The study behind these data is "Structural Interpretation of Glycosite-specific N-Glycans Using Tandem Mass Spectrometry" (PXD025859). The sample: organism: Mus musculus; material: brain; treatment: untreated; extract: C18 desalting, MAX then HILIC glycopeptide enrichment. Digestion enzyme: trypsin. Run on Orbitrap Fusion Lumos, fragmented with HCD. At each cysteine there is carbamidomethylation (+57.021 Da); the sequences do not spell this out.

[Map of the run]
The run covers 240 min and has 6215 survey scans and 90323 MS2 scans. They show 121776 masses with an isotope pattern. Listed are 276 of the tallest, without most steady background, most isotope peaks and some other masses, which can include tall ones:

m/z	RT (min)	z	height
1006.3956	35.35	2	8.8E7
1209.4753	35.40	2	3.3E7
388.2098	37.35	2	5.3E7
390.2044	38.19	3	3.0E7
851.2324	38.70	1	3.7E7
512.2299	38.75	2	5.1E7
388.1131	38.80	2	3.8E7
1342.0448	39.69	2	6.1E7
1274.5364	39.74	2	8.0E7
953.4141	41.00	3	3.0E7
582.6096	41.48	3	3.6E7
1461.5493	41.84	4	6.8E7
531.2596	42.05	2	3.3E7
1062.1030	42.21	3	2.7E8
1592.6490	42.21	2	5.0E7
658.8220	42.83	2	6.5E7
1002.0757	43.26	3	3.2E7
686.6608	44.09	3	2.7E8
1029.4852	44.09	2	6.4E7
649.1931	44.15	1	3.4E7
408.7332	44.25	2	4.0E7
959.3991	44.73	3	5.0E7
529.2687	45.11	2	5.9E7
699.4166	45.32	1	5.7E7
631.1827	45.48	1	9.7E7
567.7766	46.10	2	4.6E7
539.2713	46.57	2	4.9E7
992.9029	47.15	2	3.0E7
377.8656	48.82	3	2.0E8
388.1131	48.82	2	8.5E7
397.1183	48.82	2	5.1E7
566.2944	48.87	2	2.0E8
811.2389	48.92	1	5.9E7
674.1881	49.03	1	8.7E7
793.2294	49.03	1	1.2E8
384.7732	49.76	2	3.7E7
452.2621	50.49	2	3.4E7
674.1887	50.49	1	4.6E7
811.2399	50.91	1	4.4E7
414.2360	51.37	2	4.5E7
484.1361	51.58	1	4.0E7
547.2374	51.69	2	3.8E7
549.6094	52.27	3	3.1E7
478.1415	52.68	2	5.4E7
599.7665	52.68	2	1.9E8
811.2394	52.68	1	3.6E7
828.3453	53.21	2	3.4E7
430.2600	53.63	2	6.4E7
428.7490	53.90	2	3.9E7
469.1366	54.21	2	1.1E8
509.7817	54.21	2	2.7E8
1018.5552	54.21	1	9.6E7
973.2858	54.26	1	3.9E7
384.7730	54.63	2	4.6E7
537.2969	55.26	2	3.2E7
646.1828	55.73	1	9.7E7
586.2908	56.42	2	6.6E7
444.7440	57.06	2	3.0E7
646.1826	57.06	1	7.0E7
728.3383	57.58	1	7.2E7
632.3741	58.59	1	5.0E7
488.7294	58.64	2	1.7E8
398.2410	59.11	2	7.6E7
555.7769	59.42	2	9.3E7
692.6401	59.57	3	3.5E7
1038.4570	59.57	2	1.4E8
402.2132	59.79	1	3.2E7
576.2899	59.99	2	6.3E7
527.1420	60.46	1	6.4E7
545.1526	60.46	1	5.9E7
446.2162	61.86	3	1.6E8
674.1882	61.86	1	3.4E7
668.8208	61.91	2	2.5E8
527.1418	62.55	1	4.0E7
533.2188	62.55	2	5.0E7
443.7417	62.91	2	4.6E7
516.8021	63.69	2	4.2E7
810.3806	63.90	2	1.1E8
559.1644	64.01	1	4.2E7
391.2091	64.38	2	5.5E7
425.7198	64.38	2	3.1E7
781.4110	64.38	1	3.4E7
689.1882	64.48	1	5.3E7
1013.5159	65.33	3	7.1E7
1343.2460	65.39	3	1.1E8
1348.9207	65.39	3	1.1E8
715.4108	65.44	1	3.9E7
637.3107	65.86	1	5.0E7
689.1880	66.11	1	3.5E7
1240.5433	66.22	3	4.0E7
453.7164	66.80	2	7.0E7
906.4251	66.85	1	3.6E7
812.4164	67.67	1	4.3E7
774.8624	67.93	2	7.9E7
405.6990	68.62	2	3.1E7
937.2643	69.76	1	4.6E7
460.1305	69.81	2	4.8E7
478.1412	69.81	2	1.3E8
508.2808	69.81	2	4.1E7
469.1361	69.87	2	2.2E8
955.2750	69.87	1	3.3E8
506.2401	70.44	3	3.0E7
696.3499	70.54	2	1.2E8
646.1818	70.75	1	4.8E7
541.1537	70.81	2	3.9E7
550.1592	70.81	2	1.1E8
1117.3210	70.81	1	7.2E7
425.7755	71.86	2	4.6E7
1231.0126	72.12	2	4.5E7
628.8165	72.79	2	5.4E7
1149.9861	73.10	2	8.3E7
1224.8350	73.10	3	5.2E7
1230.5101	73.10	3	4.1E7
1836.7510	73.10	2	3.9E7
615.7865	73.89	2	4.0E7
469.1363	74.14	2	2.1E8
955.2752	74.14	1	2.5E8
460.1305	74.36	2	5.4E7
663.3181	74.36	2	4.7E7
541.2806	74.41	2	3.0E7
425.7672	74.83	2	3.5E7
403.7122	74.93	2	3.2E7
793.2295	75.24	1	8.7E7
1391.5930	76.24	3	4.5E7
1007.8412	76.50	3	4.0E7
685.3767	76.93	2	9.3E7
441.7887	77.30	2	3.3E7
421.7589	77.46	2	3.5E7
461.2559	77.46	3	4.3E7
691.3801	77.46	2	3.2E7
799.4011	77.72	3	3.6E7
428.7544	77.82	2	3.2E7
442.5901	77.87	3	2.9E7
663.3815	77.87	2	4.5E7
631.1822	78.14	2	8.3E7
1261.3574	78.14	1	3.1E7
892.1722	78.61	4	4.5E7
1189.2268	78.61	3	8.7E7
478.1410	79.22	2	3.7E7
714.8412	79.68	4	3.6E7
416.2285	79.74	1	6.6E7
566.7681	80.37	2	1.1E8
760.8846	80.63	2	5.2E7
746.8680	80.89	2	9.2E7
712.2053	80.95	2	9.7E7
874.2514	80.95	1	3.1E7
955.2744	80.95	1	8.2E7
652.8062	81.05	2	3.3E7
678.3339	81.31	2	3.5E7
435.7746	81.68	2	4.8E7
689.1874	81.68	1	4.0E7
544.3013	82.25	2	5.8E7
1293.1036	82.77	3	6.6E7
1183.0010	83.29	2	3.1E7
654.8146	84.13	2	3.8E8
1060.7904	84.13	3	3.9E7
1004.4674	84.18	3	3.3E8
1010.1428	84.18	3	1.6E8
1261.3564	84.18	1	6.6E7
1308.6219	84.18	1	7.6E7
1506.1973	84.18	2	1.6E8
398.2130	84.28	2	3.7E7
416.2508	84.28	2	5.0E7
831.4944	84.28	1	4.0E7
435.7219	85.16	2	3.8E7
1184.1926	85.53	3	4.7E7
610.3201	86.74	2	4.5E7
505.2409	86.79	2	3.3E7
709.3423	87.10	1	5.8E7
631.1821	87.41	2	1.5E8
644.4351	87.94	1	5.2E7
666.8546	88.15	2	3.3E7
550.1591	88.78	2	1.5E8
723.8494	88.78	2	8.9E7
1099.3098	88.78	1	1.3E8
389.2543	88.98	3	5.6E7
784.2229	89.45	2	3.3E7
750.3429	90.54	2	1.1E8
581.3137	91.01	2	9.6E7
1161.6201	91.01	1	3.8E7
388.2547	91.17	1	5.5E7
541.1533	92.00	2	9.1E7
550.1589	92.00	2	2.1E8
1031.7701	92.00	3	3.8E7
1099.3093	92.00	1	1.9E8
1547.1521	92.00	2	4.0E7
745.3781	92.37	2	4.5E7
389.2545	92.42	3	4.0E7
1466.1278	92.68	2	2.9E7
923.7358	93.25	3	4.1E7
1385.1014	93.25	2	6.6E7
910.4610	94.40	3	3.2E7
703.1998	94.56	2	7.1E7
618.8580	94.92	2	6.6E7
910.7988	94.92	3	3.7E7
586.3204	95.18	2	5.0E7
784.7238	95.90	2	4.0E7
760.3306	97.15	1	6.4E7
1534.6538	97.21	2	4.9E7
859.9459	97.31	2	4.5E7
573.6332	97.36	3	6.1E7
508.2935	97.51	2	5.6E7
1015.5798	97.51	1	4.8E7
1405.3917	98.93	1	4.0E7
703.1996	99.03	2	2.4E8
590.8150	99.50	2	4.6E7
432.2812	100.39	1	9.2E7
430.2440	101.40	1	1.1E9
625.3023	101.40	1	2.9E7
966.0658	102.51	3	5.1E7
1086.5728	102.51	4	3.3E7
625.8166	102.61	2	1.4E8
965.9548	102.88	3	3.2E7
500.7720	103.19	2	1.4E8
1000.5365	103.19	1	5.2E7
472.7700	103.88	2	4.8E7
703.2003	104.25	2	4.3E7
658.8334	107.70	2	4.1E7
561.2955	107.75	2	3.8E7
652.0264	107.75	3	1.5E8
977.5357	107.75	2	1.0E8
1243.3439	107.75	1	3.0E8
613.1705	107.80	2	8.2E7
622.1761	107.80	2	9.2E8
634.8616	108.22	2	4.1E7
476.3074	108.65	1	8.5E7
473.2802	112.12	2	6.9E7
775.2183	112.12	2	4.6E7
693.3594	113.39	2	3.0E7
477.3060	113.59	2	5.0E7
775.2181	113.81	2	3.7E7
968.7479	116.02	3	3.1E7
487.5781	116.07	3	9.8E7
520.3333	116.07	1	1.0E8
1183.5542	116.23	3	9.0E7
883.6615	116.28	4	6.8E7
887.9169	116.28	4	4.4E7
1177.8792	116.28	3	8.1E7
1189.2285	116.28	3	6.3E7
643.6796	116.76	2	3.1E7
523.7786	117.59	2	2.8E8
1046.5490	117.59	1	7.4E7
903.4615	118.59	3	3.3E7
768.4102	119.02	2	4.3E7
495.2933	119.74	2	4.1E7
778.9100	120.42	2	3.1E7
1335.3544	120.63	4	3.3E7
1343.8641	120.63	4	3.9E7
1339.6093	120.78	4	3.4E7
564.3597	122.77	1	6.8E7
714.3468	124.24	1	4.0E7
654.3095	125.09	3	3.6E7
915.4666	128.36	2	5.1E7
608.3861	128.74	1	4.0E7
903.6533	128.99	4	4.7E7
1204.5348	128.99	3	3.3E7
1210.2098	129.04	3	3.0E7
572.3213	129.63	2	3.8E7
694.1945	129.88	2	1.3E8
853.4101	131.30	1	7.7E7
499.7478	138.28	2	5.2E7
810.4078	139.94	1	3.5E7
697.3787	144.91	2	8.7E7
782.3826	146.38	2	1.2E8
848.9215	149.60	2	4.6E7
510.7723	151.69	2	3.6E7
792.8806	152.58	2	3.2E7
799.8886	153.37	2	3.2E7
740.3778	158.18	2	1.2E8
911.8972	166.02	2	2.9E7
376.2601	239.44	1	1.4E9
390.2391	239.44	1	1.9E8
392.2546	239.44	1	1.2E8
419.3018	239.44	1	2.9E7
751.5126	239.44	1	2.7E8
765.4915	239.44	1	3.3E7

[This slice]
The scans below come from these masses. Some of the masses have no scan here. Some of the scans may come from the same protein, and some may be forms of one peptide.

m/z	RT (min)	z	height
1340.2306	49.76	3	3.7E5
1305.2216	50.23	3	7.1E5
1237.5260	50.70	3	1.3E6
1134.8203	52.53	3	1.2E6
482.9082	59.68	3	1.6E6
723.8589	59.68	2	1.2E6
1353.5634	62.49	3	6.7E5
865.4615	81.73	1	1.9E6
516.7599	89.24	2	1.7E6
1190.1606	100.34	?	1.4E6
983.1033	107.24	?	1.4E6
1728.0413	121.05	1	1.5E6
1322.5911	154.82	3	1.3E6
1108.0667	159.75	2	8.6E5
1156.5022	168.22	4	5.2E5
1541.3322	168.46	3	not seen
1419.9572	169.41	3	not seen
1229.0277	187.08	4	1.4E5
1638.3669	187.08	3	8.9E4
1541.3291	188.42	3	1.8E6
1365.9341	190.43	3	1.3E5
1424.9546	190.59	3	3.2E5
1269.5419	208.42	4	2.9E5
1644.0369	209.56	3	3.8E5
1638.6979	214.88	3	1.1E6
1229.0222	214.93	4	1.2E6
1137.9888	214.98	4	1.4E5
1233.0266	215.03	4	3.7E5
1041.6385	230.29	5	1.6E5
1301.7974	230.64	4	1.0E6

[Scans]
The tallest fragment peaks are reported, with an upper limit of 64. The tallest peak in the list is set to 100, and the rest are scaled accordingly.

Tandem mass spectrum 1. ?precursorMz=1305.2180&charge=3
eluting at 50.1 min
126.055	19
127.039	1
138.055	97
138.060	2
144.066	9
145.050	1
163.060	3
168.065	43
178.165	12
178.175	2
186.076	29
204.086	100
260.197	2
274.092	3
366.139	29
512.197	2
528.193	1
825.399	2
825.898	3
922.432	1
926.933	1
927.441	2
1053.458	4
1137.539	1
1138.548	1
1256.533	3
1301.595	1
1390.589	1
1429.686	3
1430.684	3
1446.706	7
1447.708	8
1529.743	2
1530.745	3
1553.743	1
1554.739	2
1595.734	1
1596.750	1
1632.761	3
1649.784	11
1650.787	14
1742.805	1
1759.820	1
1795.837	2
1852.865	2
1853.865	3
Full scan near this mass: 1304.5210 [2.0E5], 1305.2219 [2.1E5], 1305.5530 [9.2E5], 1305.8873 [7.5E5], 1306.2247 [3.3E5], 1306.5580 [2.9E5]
Putative peptide: none found

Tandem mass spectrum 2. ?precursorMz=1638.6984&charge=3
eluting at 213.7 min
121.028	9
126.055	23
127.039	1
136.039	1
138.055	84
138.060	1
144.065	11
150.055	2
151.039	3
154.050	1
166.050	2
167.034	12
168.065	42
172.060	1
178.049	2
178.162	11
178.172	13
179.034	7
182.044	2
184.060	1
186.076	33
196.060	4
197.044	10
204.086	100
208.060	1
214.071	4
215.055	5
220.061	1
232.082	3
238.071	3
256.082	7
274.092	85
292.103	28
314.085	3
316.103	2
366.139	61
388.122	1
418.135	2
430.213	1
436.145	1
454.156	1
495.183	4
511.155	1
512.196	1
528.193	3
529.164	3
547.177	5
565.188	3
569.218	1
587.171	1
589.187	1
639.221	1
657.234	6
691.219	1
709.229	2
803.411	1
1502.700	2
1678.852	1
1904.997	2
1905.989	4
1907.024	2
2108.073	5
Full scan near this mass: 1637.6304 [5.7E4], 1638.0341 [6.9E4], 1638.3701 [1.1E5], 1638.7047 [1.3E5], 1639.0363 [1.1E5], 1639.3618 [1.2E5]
Putative peptide: no reliable match

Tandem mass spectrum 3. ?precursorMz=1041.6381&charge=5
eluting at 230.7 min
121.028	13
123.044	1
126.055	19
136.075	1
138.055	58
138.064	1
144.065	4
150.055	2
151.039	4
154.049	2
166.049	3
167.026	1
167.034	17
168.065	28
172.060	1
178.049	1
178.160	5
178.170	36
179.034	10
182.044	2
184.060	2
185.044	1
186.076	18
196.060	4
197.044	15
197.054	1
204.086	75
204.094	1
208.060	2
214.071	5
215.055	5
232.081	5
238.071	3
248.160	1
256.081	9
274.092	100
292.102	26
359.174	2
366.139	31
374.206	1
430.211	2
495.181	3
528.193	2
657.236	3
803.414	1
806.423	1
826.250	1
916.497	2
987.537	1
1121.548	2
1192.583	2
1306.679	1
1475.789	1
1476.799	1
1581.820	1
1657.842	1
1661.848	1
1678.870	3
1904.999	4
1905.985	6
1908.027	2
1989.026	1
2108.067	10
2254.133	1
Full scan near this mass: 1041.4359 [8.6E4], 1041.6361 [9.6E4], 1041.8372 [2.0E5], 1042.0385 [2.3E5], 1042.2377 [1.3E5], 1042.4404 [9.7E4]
Putative peptide: LMNAPLYLAEWQN[Glycan:HexNAc5Hex6Fuc1NeuAc4]ITK isolated at M+1
ID confidence: 90%
Marked peaks:
274.092: NeuAc-H2O oxonium
204.086: HexNAc oxonium
138.055: HexNAc fragment oxonium
366.139: HexHexNAc oxonium
168.065: HexNAc-2H2O oxonium
292.102: NeuAc oxonium
186.076: HexNAc-H2O oxonium
2108.067: Y1
1904.999: Y0
144.065: HexNAc fragment oxonium
657.236: HexHexNAcNeuAc oxonium
359.174: b3
430.211: b4
916.497: b8
528.193: Hex2HexNAc oxonium
1657.842: b14
1476.799: y12 13C
803.414: b7
1475.789: y12
2254.133: Y1+Fuc
987.537: b9
136.075: imm(Y)
248.160: y2
374.206: int PLY

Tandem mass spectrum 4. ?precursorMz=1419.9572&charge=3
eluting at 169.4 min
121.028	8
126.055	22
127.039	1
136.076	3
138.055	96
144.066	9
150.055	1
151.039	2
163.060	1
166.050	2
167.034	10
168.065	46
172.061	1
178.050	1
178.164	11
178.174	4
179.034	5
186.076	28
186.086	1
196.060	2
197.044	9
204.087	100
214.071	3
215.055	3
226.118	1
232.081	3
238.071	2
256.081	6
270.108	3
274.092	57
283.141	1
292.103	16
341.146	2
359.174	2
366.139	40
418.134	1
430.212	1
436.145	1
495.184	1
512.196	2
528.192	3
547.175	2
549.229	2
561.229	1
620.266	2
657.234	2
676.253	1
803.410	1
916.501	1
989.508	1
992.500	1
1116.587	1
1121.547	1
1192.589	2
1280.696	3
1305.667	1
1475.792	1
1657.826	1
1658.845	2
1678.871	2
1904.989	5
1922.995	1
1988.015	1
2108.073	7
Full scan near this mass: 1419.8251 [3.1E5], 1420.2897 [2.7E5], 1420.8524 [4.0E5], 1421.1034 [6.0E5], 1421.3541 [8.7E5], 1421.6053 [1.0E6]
Putative peptide: LMNAPLYLAEWQN[Glycan:HexNAc4Hex5Fuc1NeuAc2]ITK isolated at M+2
ID confidence: 90%
Marked peaks:
204.087: HexNAc oxonium
138.055: HexNAc fragment oxonium
274.092: NeuAc-H2O oxonium
168.065: HexNAc-2H2O oxonium
366.139: HexHexNAc oxonium
186.076: HexNAc-H2O oxonium
292.103: NeuAc oxonium
144.066: HexNAc fragment oxonium
2108.073: Y1
1904.989: Y0
528.192: Hex2HexNAc oxonium
136.076: imm(Y)
359.174: b3
512.196: HexHexNAcFuc oxonium
657.234: HexHexNAcNeuAc oxonium
916.501: b8
1116.587: b10
1475.792: y12
803.410: b7
186.086: int NA
283.141: int NAP
1657.826: b14
430.212: b4
989.508: y8

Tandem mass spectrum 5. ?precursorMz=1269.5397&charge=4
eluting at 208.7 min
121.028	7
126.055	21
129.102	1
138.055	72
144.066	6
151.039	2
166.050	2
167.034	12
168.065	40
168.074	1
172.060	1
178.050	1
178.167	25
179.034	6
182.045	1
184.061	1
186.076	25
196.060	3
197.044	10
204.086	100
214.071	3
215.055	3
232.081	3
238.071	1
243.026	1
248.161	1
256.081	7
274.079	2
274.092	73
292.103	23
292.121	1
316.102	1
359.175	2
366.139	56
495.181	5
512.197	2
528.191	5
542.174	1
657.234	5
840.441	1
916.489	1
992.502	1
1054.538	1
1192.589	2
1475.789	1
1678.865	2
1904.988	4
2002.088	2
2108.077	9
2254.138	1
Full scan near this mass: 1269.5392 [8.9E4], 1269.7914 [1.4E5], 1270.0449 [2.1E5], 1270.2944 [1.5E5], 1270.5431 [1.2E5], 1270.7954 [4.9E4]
Putative peptide: LMNAPLYLAEWQN[Glycan:HexNAc5Hex7Fuc1NeuAc3]ITK isolated at M+1
ID confidence: 90%
Marked peaks:
204.086: HexNAc oxonium
274.092: NeuAc-H2O oxonium
138.055: HexNAc fragment oxonium
366.139: HexHexNAc oxonium
168.065: HexNAc-2H2O oxonium
186.076: HexNAc-H2O oxonium
292.103: NeuAc oxonium
2108.077: Y1
144.066: HexNAc fragment oxonium
657.234: HexHexNAcNeuAc oxonium
528.191: Hex2HexNAc oxonium
1904.988: Y0
359.175: b3
512.197: HexHexNAcFuc oxonium
2254.138: Y1+Fuc
1475.789: y12
248.161: y2
916.489: b8
129.102: y1-H2O
1054.538: Y1^2+

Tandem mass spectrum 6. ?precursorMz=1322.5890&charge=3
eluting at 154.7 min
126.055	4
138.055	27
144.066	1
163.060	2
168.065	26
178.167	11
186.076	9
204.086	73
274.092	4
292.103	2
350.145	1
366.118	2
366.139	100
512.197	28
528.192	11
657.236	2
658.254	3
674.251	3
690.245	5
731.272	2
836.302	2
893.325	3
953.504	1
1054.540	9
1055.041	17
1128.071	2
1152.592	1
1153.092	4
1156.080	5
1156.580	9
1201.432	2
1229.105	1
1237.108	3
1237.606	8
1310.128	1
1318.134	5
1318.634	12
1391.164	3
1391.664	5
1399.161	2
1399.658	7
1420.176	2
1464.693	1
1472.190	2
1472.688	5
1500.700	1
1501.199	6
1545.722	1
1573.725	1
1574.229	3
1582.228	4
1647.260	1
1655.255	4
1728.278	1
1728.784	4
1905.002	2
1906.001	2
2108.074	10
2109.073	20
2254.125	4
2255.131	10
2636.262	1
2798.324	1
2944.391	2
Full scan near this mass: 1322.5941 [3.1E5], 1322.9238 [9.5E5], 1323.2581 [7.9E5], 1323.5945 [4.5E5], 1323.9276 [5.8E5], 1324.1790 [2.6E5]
Putative peptide: no reliable match

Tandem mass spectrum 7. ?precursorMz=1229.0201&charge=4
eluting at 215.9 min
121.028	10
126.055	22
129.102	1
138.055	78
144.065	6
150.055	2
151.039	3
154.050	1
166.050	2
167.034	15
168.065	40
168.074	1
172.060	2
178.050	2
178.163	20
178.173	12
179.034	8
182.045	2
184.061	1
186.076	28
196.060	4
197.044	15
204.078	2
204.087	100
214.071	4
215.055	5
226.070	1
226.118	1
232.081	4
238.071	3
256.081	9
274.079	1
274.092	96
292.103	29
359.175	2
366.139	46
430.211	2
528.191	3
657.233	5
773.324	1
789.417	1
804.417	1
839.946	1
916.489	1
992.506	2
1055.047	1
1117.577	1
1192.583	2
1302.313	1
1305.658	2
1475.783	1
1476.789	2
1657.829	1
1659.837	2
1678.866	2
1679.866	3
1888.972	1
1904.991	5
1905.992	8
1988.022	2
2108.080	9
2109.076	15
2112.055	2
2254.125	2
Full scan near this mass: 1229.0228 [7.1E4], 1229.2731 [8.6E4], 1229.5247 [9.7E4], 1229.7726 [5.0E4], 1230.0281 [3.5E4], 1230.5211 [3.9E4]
Putative peptide: LMNAPLYLAEWQN[Glycan:HexNAc5Hex6Fuc1NeuAc3]ITK isolated at M+1
ID confidence: 90%
Marked peaks:
204.087: HexNAc oxonium
274.092: NeuAc-H2O oxonium
138.055: HexNAc fragment oxonium
366.139: HexHexNAc oxonium
168.065: HexNAc-2H2O oxonium
292.103: NeuAc oxonium
186.076: HexNAc-H2O oxonium
2109.076: Y1 13C
2108.080: Y1
1905.992: Y0 13C
144.065: HexNAc fragment oxonium
657.233: HexHexNAcNeuAc oxonium
1904.991: Y0
528.191: Hex2HexNAc oxonium
1476.789: y12 13C
359.175: b3
430.211: b4
2254.125: Y1+Fuc
129.102: y1-H2O
789.417: y6
1475.783: y12
916.489: b8
1657.829: b14

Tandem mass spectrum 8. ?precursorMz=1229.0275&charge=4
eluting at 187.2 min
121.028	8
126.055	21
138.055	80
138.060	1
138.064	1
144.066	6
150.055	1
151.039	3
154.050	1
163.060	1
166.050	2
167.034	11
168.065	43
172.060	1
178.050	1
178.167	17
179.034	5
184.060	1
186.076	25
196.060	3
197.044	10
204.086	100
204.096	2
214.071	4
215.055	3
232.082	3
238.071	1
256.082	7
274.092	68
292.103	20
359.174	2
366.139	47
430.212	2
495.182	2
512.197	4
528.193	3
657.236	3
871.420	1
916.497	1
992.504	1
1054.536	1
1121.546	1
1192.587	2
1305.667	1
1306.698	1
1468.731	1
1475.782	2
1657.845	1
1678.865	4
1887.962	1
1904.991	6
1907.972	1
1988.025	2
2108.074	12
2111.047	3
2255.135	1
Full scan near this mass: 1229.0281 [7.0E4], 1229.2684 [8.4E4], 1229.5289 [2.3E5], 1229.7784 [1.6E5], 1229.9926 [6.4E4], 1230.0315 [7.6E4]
Putative peptide: LMNAPLYLAEWQN[Glycan:HexNAc5Hex6Fuc1NeuAc3]ITK isolated at M+1
ID confidence: 90%
Marked peaks:
204.086: HexNAc oxonium
138.055: HexNAc fragment oxonium
274.092: NeuAc-H2O oxonium
366.139: HexHexNAc oxonium
168.065: HexNAc-2H2O oxonium
186.076: HexNAc-H2O oxonium
292.103: NeuAc oxonium
2108.074: Y1
144.066: HexNAc fragment oxonium
1904.991: Y0
512.197: HexHexNAcFuc oxonium
528.193: Hex2HexNAc oxonium
657.236: HexHexNAcNeuAc oxonium
359.174: b3
430.212: b4
1475.782: y12
1054.536: Y1^2+
916.497: b8
1657.845: b14

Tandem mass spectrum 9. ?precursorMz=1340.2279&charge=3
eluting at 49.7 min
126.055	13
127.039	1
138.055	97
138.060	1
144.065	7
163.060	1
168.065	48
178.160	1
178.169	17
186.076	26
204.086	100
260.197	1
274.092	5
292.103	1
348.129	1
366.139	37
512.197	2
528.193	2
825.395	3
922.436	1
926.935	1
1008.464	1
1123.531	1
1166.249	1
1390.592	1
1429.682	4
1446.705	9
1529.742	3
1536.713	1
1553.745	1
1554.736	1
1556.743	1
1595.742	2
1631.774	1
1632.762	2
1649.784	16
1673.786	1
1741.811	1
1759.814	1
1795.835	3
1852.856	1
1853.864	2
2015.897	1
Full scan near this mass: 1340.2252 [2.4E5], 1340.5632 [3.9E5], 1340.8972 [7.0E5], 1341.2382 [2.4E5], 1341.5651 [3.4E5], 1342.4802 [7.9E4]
Putative peptide: no reliable match

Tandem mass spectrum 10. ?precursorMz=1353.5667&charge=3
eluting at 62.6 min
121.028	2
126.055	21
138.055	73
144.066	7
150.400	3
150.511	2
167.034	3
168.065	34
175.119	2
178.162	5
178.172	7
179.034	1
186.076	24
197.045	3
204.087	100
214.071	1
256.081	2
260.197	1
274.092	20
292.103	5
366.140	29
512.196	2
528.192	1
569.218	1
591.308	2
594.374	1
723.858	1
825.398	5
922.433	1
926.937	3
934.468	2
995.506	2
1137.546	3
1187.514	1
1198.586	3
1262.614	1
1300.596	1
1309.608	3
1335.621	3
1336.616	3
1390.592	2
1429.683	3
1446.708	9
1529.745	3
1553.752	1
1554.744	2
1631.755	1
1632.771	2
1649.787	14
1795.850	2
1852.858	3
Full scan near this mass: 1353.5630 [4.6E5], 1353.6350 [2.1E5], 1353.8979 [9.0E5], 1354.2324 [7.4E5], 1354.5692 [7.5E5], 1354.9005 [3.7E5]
Putative peptide: unknown

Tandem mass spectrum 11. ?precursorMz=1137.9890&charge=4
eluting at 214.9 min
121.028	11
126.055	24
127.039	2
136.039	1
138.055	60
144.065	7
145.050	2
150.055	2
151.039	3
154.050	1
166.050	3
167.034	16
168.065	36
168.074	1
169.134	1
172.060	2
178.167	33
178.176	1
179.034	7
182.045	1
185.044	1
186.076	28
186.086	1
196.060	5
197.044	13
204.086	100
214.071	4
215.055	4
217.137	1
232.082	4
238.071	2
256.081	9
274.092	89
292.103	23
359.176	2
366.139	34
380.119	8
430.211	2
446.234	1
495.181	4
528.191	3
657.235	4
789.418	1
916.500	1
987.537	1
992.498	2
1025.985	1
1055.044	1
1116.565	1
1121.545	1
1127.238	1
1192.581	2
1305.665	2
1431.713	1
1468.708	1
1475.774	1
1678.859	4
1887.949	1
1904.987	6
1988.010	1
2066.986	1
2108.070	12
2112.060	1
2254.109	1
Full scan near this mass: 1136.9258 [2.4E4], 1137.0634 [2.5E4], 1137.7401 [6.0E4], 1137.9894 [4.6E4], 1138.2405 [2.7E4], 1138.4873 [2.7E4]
Putative peptide: LMNAPLYLAEWQN[Glycan:HexNAc4Hex5Fuc1NeuAc3]ITK isolated at M+2
ID confidence: 90%
Marked peaks:
204.086: HexNAc oxonium
274.092: NeuAc-H2O oxonium
138.055: HexNAc fragment oxonium
168.065: HexNAc-2H2O oxonium
366.139: HexHexNAc oxonium
186.076: HexNAc-H2O oxonium
292.103: NeuAc oxonium
2108.070: Y1
144.065: HexNAc fragment oxonium
1904.987: Y0
657.235: HexHexNAcNeuAc oxonium
528.191: Hex2HexNAc oxonium
359.176: b3
430.211: b4
916.500: b8
1475.774: y12
2254.109: Y1+Fuc
217.137: a2
1116.565: b10
186.086: int NA
789.418: y6
987.537: b9

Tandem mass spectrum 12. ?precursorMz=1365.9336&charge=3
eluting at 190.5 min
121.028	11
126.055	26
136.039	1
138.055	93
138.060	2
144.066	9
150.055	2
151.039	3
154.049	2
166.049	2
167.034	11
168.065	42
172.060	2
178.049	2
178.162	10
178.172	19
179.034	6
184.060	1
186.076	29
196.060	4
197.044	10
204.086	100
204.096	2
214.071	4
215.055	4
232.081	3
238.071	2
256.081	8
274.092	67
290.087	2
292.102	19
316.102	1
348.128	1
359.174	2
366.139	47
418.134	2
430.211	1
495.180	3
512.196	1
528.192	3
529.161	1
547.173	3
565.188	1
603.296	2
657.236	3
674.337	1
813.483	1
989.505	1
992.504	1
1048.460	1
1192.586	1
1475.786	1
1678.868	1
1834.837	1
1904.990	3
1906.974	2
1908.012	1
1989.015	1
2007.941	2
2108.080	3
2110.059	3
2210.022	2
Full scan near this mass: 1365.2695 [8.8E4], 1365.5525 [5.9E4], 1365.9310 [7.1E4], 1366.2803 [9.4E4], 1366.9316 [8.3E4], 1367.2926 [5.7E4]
Putative peptide: LMNAPLYLAEWQN[Glycan:HexNAc4Hex4Fuc1NeuAc2]ITK isolated at M+2
ID confidence: 90%
Marked peaks:
204.086: HexNAc oxonium
138.055: HexNAc fragment oxonium
274.092: NeuAc-H2O oxonium
366.139: HexHexNAc oxonium
168.065: HexNAc-2H2O oxonium
186.076: HexNAc-H2O oxonium
292.102: NeuAc oxonium
144.066: HexNAc fragment oxonium
2108.080: Y1
528.192: Hex2HexNAc oxonium
1904.990: Y0
657.236: HexHexNAcNeuAc oxonium
359.174: b3
1475.786: y12
989.505: y8
430.211: b4
512.196: HexHexNAcFuc oxonium

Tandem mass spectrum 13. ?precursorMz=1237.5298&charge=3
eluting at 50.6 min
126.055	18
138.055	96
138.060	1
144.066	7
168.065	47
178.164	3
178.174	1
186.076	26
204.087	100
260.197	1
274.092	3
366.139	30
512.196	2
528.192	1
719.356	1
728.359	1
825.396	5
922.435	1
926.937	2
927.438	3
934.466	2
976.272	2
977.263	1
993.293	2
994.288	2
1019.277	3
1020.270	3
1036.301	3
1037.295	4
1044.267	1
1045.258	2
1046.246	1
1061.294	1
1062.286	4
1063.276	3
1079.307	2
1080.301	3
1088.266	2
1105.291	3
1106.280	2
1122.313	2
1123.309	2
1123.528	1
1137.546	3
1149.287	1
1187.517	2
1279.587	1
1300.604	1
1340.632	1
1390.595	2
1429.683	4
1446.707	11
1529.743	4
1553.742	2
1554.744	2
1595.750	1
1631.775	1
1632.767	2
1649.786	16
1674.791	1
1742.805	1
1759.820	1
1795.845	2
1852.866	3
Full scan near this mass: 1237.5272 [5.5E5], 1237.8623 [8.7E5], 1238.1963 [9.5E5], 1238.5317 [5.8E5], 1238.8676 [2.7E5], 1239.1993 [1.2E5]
Putative peptide: NQKDEINETDLK plus an N-glycan near 2264 Da; its composition is open
ID confidence: 90%
Marked peaks:
204.087: HexNAc oxonium
138.055: HexNAc fragment oxonium
168.065: HexNAc-2H2O oxonium
366.139: HexHexNAc oxonium
186.076: HexNAc-H2O oxonium
1649.786: Y1
1446.707: Y0
144.066: HexNAc fragment oxonium
825.396: Y1^2+
1852.866: Y2
927.438: Y2^2+ 13C
1187.517: b10
512.196: HexHexNAcFuc oxonium
1795.845: Y1+Fuc
926.937: Y2^2+
728.359: b6
260.197: y2
1300.604: b11
719.356: y6
528.192: Hex2HexNAc oxonium

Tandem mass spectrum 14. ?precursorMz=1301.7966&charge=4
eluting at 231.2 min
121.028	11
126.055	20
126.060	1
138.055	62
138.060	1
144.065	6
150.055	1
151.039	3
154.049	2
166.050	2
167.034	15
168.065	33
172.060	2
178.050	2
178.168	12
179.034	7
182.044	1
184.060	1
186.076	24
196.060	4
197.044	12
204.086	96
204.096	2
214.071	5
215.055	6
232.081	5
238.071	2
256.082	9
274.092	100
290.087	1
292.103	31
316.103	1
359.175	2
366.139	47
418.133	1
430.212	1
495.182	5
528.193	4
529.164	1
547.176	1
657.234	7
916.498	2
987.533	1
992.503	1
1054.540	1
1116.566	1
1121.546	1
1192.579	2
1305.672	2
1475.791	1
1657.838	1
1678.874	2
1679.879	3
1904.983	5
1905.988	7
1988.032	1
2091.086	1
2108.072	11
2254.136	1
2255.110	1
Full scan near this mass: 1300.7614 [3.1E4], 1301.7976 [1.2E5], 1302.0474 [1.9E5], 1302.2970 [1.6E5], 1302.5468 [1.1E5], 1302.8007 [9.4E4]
Putative peptide: LMNAPLYLAEWQN[Glycan:HexNAc5Hex6Fuc1NeuAc4]ITK isolated at M+1
ID confidence: 90%
Marked peaks:
274.092: NeuAc-H2O oxonium
204.086: HexNAc oxonium
138.055: HexNAc fragment oxonium
366.139: HexHexNAc oxonium
168.065: HexNAc-2H2O oxonium
292.103: NeuAc oxonium
186.076: HexNAc-H2O oxonium
2108.072: Y1
1905.988: Y0 13C
657.234: HexHexNAcNeuAc oxonium
144.065: HexNAc fragment oxonium
1904.983: Y0
528.193: Hex2HexNAc oxonium
359.175: b3
916.498: b8
1054.540: Y1^2+
1116.566: b10
2254.136: Y1+Fuc
987.533: b9
1475.791: y12
1657.838: b14
430.212: b4

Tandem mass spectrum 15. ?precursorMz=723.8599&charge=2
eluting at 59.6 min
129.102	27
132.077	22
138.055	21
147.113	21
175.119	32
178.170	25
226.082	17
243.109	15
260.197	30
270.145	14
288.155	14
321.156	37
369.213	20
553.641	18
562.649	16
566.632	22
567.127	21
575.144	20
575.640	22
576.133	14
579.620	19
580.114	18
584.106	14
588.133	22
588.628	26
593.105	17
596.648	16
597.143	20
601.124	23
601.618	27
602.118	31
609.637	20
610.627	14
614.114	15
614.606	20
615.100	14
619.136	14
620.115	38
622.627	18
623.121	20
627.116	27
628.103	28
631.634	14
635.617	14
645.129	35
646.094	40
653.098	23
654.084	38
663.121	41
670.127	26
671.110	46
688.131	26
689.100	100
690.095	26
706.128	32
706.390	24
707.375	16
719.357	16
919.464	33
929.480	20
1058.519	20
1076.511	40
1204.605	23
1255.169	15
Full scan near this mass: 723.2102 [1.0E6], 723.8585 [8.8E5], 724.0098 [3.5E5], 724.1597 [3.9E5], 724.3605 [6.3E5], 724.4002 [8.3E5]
Putative peptide: NQKDEINETDLK
ID confidence: 90%
Marked peaks:
1076.511: y9
260.197: y2
129.102: y1-H2O
1204.605: y10
147.113: y1
226.082: b2-NH3
719.357: y6
243.109: b2

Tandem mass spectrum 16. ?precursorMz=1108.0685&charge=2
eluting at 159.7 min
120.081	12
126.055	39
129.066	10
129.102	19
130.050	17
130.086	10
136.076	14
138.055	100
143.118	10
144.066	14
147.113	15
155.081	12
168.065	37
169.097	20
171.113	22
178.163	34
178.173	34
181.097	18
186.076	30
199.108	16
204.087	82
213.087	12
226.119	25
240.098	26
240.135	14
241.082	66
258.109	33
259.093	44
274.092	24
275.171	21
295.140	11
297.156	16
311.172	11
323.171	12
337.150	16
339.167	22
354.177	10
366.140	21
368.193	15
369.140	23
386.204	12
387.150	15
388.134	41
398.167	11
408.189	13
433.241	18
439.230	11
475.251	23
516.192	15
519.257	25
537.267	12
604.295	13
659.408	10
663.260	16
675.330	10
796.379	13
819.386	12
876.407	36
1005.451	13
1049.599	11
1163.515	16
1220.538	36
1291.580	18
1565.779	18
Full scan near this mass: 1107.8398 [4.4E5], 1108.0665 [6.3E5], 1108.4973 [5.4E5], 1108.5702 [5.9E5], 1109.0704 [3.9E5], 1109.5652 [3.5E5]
Putative peptide: [Gln->pyro-Glu]-QINPTLGSQEDFKDLLQSAK
ID confidence: 90%
Marked peaks:
519.257: b5-H2O
339.167: b3
129.102: y1-H2O
1565.779: y14
433.241: y4
147.113: y1
120.081: imm(F)
537.267: b5
1049.599: y9
311.172: a3
659.408: y6
130.086: y1-NH3

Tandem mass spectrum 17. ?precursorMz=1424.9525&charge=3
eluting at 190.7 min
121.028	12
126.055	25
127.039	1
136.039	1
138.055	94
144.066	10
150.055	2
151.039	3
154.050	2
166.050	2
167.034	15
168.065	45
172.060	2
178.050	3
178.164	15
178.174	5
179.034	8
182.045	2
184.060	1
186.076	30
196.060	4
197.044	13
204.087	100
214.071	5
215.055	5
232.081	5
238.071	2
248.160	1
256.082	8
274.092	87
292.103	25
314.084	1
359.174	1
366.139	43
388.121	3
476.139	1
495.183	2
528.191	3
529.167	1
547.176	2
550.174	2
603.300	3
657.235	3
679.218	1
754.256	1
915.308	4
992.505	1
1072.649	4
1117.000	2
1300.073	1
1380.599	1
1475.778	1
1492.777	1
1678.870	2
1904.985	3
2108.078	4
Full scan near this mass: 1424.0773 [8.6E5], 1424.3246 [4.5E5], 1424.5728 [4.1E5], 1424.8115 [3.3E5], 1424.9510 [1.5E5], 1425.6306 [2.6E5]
Putative peptide: LMNAPLYLAEWQN[Glycan:HexNAc4Hex6NeuAc2]ITK isolated at M+1
ID confidence: 90%
Marked peaks:
204.087: HexNAc oxonium
138.055: HexNAc fragment oxonium
274.092: NeuAc-H2O oxonium
168.065: HexNAc-2H2O oxonium
366.139: HexHexNAc oxonium
186.076: HexNAc-H2O oxonium
292.103: NeuAc oxonium
144.066: HexNAc fragment oxonium
2108.078: Y1
1904.985: Y0
657.235: HexHexNAcNeuAc oxonium
528.191: Hex2HexNAc oxonium
359.174: b3
248.160: y2
1475.778: y12

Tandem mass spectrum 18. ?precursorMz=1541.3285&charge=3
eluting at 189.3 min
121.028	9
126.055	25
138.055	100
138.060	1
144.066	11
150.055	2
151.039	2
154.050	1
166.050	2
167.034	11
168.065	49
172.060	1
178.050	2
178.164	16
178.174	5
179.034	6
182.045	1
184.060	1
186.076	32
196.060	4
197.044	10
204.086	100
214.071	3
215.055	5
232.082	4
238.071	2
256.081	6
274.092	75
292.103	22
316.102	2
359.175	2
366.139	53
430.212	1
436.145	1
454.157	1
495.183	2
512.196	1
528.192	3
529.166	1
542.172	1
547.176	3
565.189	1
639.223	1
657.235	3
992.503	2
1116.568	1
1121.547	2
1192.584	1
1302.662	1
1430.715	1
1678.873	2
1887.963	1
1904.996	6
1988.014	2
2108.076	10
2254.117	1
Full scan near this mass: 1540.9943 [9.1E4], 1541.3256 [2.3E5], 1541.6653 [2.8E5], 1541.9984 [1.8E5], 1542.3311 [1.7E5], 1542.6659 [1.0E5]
Putative peptide: LMNAPLYLAEWQN[Glycan:HexNAc5Hex6Fuc1NeuAc2]ITK isolated at M+1
ID confidence: 90%
Marked peaks:
204.086: HexNAc oxonium
138.055: HexNAc fragment oxonium
274.092: NeuAc-H2O oxonium
366.139: HexHexNAc oxonium
168.065: HexNAc-2H2O oxonium
186.076: HexNAc-H2O oxonium
292.103: NeuAc oxonium
144.066: HexNAc fragment oxonium
2108.076: Y1
1904.996: Y0
528.192: Hex2HexNAc oxonium
657.235: HexHexNAcNeuAc oxonium
359.175: b3
1116.568: b10
1430.715: b12
430.212: b4
512.196: HexHexNAcFuc oxonium
1302.662: b11
2254.117: Y1+Fuc

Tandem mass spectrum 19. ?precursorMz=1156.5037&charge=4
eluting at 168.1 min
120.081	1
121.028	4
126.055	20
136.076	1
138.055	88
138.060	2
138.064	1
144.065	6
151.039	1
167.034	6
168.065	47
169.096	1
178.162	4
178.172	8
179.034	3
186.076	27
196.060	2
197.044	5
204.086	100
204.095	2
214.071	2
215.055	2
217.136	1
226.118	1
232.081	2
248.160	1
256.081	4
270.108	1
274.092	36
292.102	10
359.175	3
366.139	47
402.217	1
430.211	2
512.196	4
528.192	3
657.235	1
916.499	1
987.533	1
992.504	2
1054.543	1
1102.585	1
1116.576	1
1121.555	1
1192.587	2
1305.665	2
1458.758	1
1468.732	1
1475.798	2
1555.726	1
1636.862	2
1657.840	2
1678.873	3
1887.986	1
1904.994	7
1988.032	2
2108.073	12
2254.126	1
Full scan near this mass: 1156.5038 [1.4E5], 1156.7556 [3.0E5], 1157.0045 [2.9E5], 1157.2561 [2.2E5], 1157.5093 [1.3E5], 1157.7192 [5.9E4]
Putative peptide: LMNAPLYLAEWQN[Glycan:HexNAc5Hex6Fuc1NeuAc2]ITK isolated at M+2
ID confidence: 90%
Marked peaks:
204.086: HexNAc oxonium
138.055: HexNAc fragment oxonium
168.065: HexNAc-2H2O oxonium
366.139: HexHexNAc oxonium
274.092: NeuAc-H2O oxonium
186.076: HexNAc-H2O oxonium
2108.073: Y1
292.102: NeuAc oxonium
1904.994: Y0
144.065: HexNAc fragment oxonium
512.196: HexHexNAcFuc oxonium
359.175: b3
528.192: Hex2HexNAc oxonium
430.211: b4
1475.798: y12
1657.840: b14
136.076: imm(Y)
1054.543: Y1^2+
402.217: a4
1116.576: b10
2254.126: Y1+Fuc
248.160: y2
1458.758: y12-NH3
916.499: b8
1102.585: y9
657.235: HexHexNAcNeuAc oxonium
987.533: b9
217.136: a2
169.096: int AP

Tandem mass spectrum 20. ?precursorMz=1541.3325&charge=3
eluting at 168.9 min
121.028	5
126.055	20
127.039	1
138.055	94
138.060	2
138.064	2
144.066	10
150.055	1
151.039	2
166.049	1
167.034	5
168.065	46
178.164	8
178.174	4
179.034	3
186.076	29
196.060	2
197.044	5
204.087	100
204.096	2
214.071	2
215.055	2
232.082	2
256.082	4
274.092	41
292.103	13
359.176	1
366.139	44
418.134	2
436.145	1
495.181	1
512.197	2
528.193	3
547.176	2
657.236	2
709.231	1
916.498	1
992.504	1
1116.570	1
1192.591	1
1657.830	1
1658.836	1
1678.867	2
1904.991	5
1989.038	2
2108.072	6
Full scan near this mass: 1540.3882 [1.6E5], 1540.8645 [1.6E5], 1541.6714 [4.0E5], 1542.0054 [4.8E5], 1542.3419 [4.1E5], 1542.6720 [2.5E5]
Putative peptide: LMNAPLYLAEWQN[Glycan:HexNAc5Hex6Fuc1NeuAc2]ITK isolated at M+1
ID confidence: 90%
Marked peaks:
204.087: HexNAc oxonium
138.055: HexNAc fragment oxonium
168.065: HexNAc-2H2O oxonium
366.139: HexHexNAc oxonium
274.092: NeuAc-H2O oxonium
186.076: HexNAc-H2O oxonium
292.103: NeuAc oxonium
144.066: HexNAc fragment oxonium
2108.072: Y1
1904.991: Y0
528.193: Hex2HexNAc oxonium
512.197: HexHexNAcFuc oxonium
657.236: HexHexNAcNeuAc oxonium
359.176: b3
1658.836: b14 13C
1116.570: b10
1657.830: b14
916.498: b8

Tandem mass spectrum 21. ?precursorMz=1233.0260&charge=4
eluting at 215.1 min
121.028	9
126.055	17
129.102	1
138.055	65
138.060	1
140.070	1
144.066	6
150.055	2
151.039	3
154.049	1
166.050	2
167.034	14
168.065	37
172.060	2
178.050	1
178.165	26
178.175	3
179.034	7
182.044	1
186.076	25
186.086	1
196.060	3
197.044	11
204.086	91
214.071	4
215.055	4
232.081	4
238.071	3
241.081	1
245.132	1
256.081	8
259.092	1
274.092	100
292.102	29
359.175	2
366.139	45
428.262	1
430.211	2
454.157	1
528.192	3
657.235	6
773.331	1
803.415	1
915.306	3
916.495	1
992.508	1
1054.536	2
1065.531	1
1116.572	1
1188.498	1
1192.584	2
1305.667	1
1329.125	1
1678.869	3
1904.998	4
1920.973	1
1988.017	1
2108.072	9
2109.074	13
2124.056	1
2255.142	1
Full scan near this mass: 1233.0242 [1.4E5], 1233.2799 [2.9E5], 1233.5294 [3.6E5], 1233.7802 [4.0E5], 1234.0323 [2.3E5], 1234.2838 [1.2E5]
Putative peptide: LMNAPLYLAEWQN[Glycan:HexNAc5Hex7NeuAc3]ITK isolated at M+1
ID confidence: 90%
Marked peaks:
274.092: NeuAc-H2O oxonium
204.086: HexNAc oxonium
138.055: HexNAc fragment oxonium
366.139: HexHexNAc oxonium
168.065: HexNAc-2H2O oxonium
292.102: NeuAc oxonium
186.076: HexNAc-H2O oxonium
2109.074: Y1 13C
2108.072: Y1
657.235: HexHexNAcNeuAc oxonium
144.066: HexNAc fragment oxonium
1904.998: Y0
528.192: Hex2HexNAc oxonium
359.175: b3
430.211: b4
1054.536: Y1^2+
129.102: y1-H2O
803.415: b7
1116.572: b10
245.132: b2
916.495: b8
186.086: int NA

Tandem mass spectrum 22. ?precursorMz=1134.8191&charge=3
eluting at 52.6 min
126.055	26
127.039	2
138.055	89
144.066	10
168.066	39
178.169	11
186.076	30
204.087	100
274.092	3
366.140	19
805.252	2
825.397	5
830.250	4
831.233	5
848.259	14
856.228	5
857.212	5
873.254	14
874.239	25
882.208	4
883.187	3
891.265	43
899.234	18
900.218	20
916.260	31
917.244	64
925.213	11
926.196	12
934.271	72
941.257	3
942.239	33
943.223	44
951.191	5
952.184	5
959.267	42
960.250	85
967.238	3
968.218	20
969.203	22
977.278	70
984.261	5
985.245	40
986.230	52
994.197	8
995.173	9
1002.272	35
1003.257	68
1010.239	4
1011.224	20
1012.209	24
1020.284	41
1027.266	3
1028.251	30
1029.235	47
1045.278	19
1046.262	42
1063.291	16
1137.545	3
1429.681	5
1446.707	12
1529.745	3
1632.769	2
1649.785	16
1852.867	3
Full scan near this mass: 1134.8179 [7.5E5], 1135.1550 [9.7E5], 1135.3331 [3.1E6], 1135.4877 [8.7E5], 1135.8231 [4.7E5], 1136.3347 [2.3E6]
Putative peptide: none found

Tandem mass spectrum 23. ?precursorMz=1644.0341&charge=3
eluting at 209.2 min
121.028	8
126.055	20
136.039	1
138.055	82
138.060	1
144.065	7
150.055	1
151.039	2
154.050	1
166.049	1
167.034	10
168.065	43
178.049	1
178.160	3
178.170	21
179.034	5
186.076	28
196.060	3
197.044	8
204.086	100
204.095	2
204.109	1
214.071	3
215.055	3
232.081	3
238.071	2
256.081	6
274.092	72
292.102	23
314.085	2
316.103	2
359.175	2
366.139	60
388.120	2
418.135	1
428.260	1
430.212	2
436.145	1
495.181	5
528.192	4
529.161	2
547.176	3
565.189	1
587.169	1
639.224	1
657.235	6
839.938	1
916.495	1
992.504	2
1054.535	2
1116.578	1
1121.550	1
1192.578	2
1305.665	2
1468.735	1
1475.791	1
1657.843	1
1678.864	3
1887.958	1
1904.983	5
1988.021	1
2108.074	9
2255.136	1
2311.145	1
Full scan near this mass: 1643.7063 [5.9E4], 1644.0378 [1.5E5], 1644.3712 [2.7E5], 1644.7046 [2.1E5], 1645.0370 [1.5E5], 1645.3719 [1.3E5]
Putative peptide: LMNAPLYLAEWQN[Glycan:HexNAc5Hex7NeuAc3]ITK isolated at M+2
ID confidence: 90%
Marked peaks:
204.086: HexNAc oxonium
138.055: HexNAc fragment oxonium
274.092: NeuAc-H2O oxonium
366.139: HexHexNAc oxonium
168.065: HexNAc-2H2O oxonium
186.076: HexNAc-H2O oxonium
292.102: NeuAc oxonium
2108.074: Y1
144.065: HexNAc fragment oxonium
657.235: HexHexNAcNeuAc oxonium
1904.983: Y0
528.192: Hex2HexNAc oxonium
1054.535: Y1^2+
430.212: b4
359.175: b3
1475.791: y12
1657.843: b14
1116.578: b10
916.495: b8
2311.145: Y2

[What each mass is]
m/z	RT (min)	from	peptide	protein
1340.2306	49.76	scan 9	unknown	-
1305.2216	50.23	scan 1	unknown	-
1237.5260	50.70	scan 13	NQKDEINETDLK carrying about 2264 Da of N-glycan of unsettled composition	Slc3a2
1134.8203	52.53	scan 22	unknown	-
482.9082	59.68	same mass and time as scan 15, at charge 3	NQKDEINETDLK	Slc3a2
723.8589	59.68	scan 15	NQKDEINETDLK	Slc3a2
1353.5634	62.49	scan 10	unknown	-
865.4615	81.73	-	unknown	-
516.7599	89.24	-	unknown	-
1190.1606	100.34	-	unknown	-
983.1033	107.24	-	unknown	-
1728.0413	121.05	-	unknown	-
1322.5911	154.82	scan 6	unknown	-
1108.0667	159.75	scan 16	[Gln->pyro-Glu]-QINPTLGSQEDFKDLLQSAK	Slc3a2
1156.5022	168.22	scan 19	LMNAPLYLAEWQN[Glycan:HexNAc5Hex6Fuc1NeuAc2]ITK isolated at M+2	Slc3a2
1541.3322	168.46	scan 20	LMNAPLYLAEWQN[Glycan:HexNAc5Hex6Fuc1NeuAc2]ITK isolated at M+1	Slc3a2
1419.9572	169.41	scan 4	LMNAPLYLAEWQN[Glycan:HexNAc4Hex5Fuc1NeuAc2]ITK isolated at M+2	Slc3a2
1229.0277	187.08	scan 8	LMNAPLYLAEWQN[Glycan:HexNAc5Hex6Fuc1NeuAc3]ITK isolated at M+1	Slc3a2
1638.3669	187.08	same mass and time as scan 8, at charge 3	LMNAPLYLAEWQN[Glycan:HexNAc5Hex6Fuc1NeuAc3]ITK isolated at M+1	Slc3a2
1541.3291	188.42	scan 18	LMNAPLYLAEWQN[Glycan:HexNAc5Hex6Fuc1NeuAc2]ITK isolated at M+1	Slc3a2
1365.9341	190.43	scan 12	LMNAPLYLAEWQN[Glycan:HexNAc4Hex4Fuc1NeuAc2]ITK isolated at M+2	Slc3a2
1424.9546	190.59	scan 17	LMNAPLYLAEWQN[Glycan:HexNAc4Hex6NeuAc2]ITK isolated at M+1	Slc3a2
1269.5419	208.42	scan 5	LMNAPLYLAEWQN[Glycan:HexNAc5Hex7Fuc1NeuAc3]ITK isolated at M+1	Slc3a2
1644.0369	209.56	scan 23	LMNAPLYLAEWQN[Glycan:HexNAc5Hex7NeuAc3]ITK isolated at M+2	Slc3a2
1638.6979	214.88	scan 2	unknown	-
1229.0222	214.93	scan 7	LMNAPLYLAEWQN[Glycan:HexNAc5Hex6Fuc1NeuAc3]ITK isolated at M+1	Slc3a2
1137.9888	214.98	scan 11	LMNAPLYLAEWQN[Glycan:HexNAc4Hex5Fuc1NeuAc3]ITK isolated at M+2	Slc3a2
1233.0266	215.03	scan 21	LMNAPLYLAEWQN[Glycan:HexNAc5Hex7NeuAc3]ITK isolated at M+1	Slc3a2
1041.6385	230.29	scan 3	LMNAPLYLAEWQN[Glycan:HexNAc5Hex6Fuc1NeuAc4]ITK isolated at M+1	Slc3a2
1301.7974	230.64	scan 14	LMNAPLYLAEWQN[Glycan:HexNAc5Hex6Fuc1NeuAc4]ITK isolated at M+1	Slc3a2

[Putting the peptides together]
- Scans 3, 4, 5, 7, 8, 11, 12, 13, 14, 15, 16, 17, 18, 19, 20, 21 and 23: 3 peptides of Amino acid transporter heavy chain SLC3A2 (Slc3a2, P10852). These scans cover residues 160-191 and 247-262 of its 526 residues.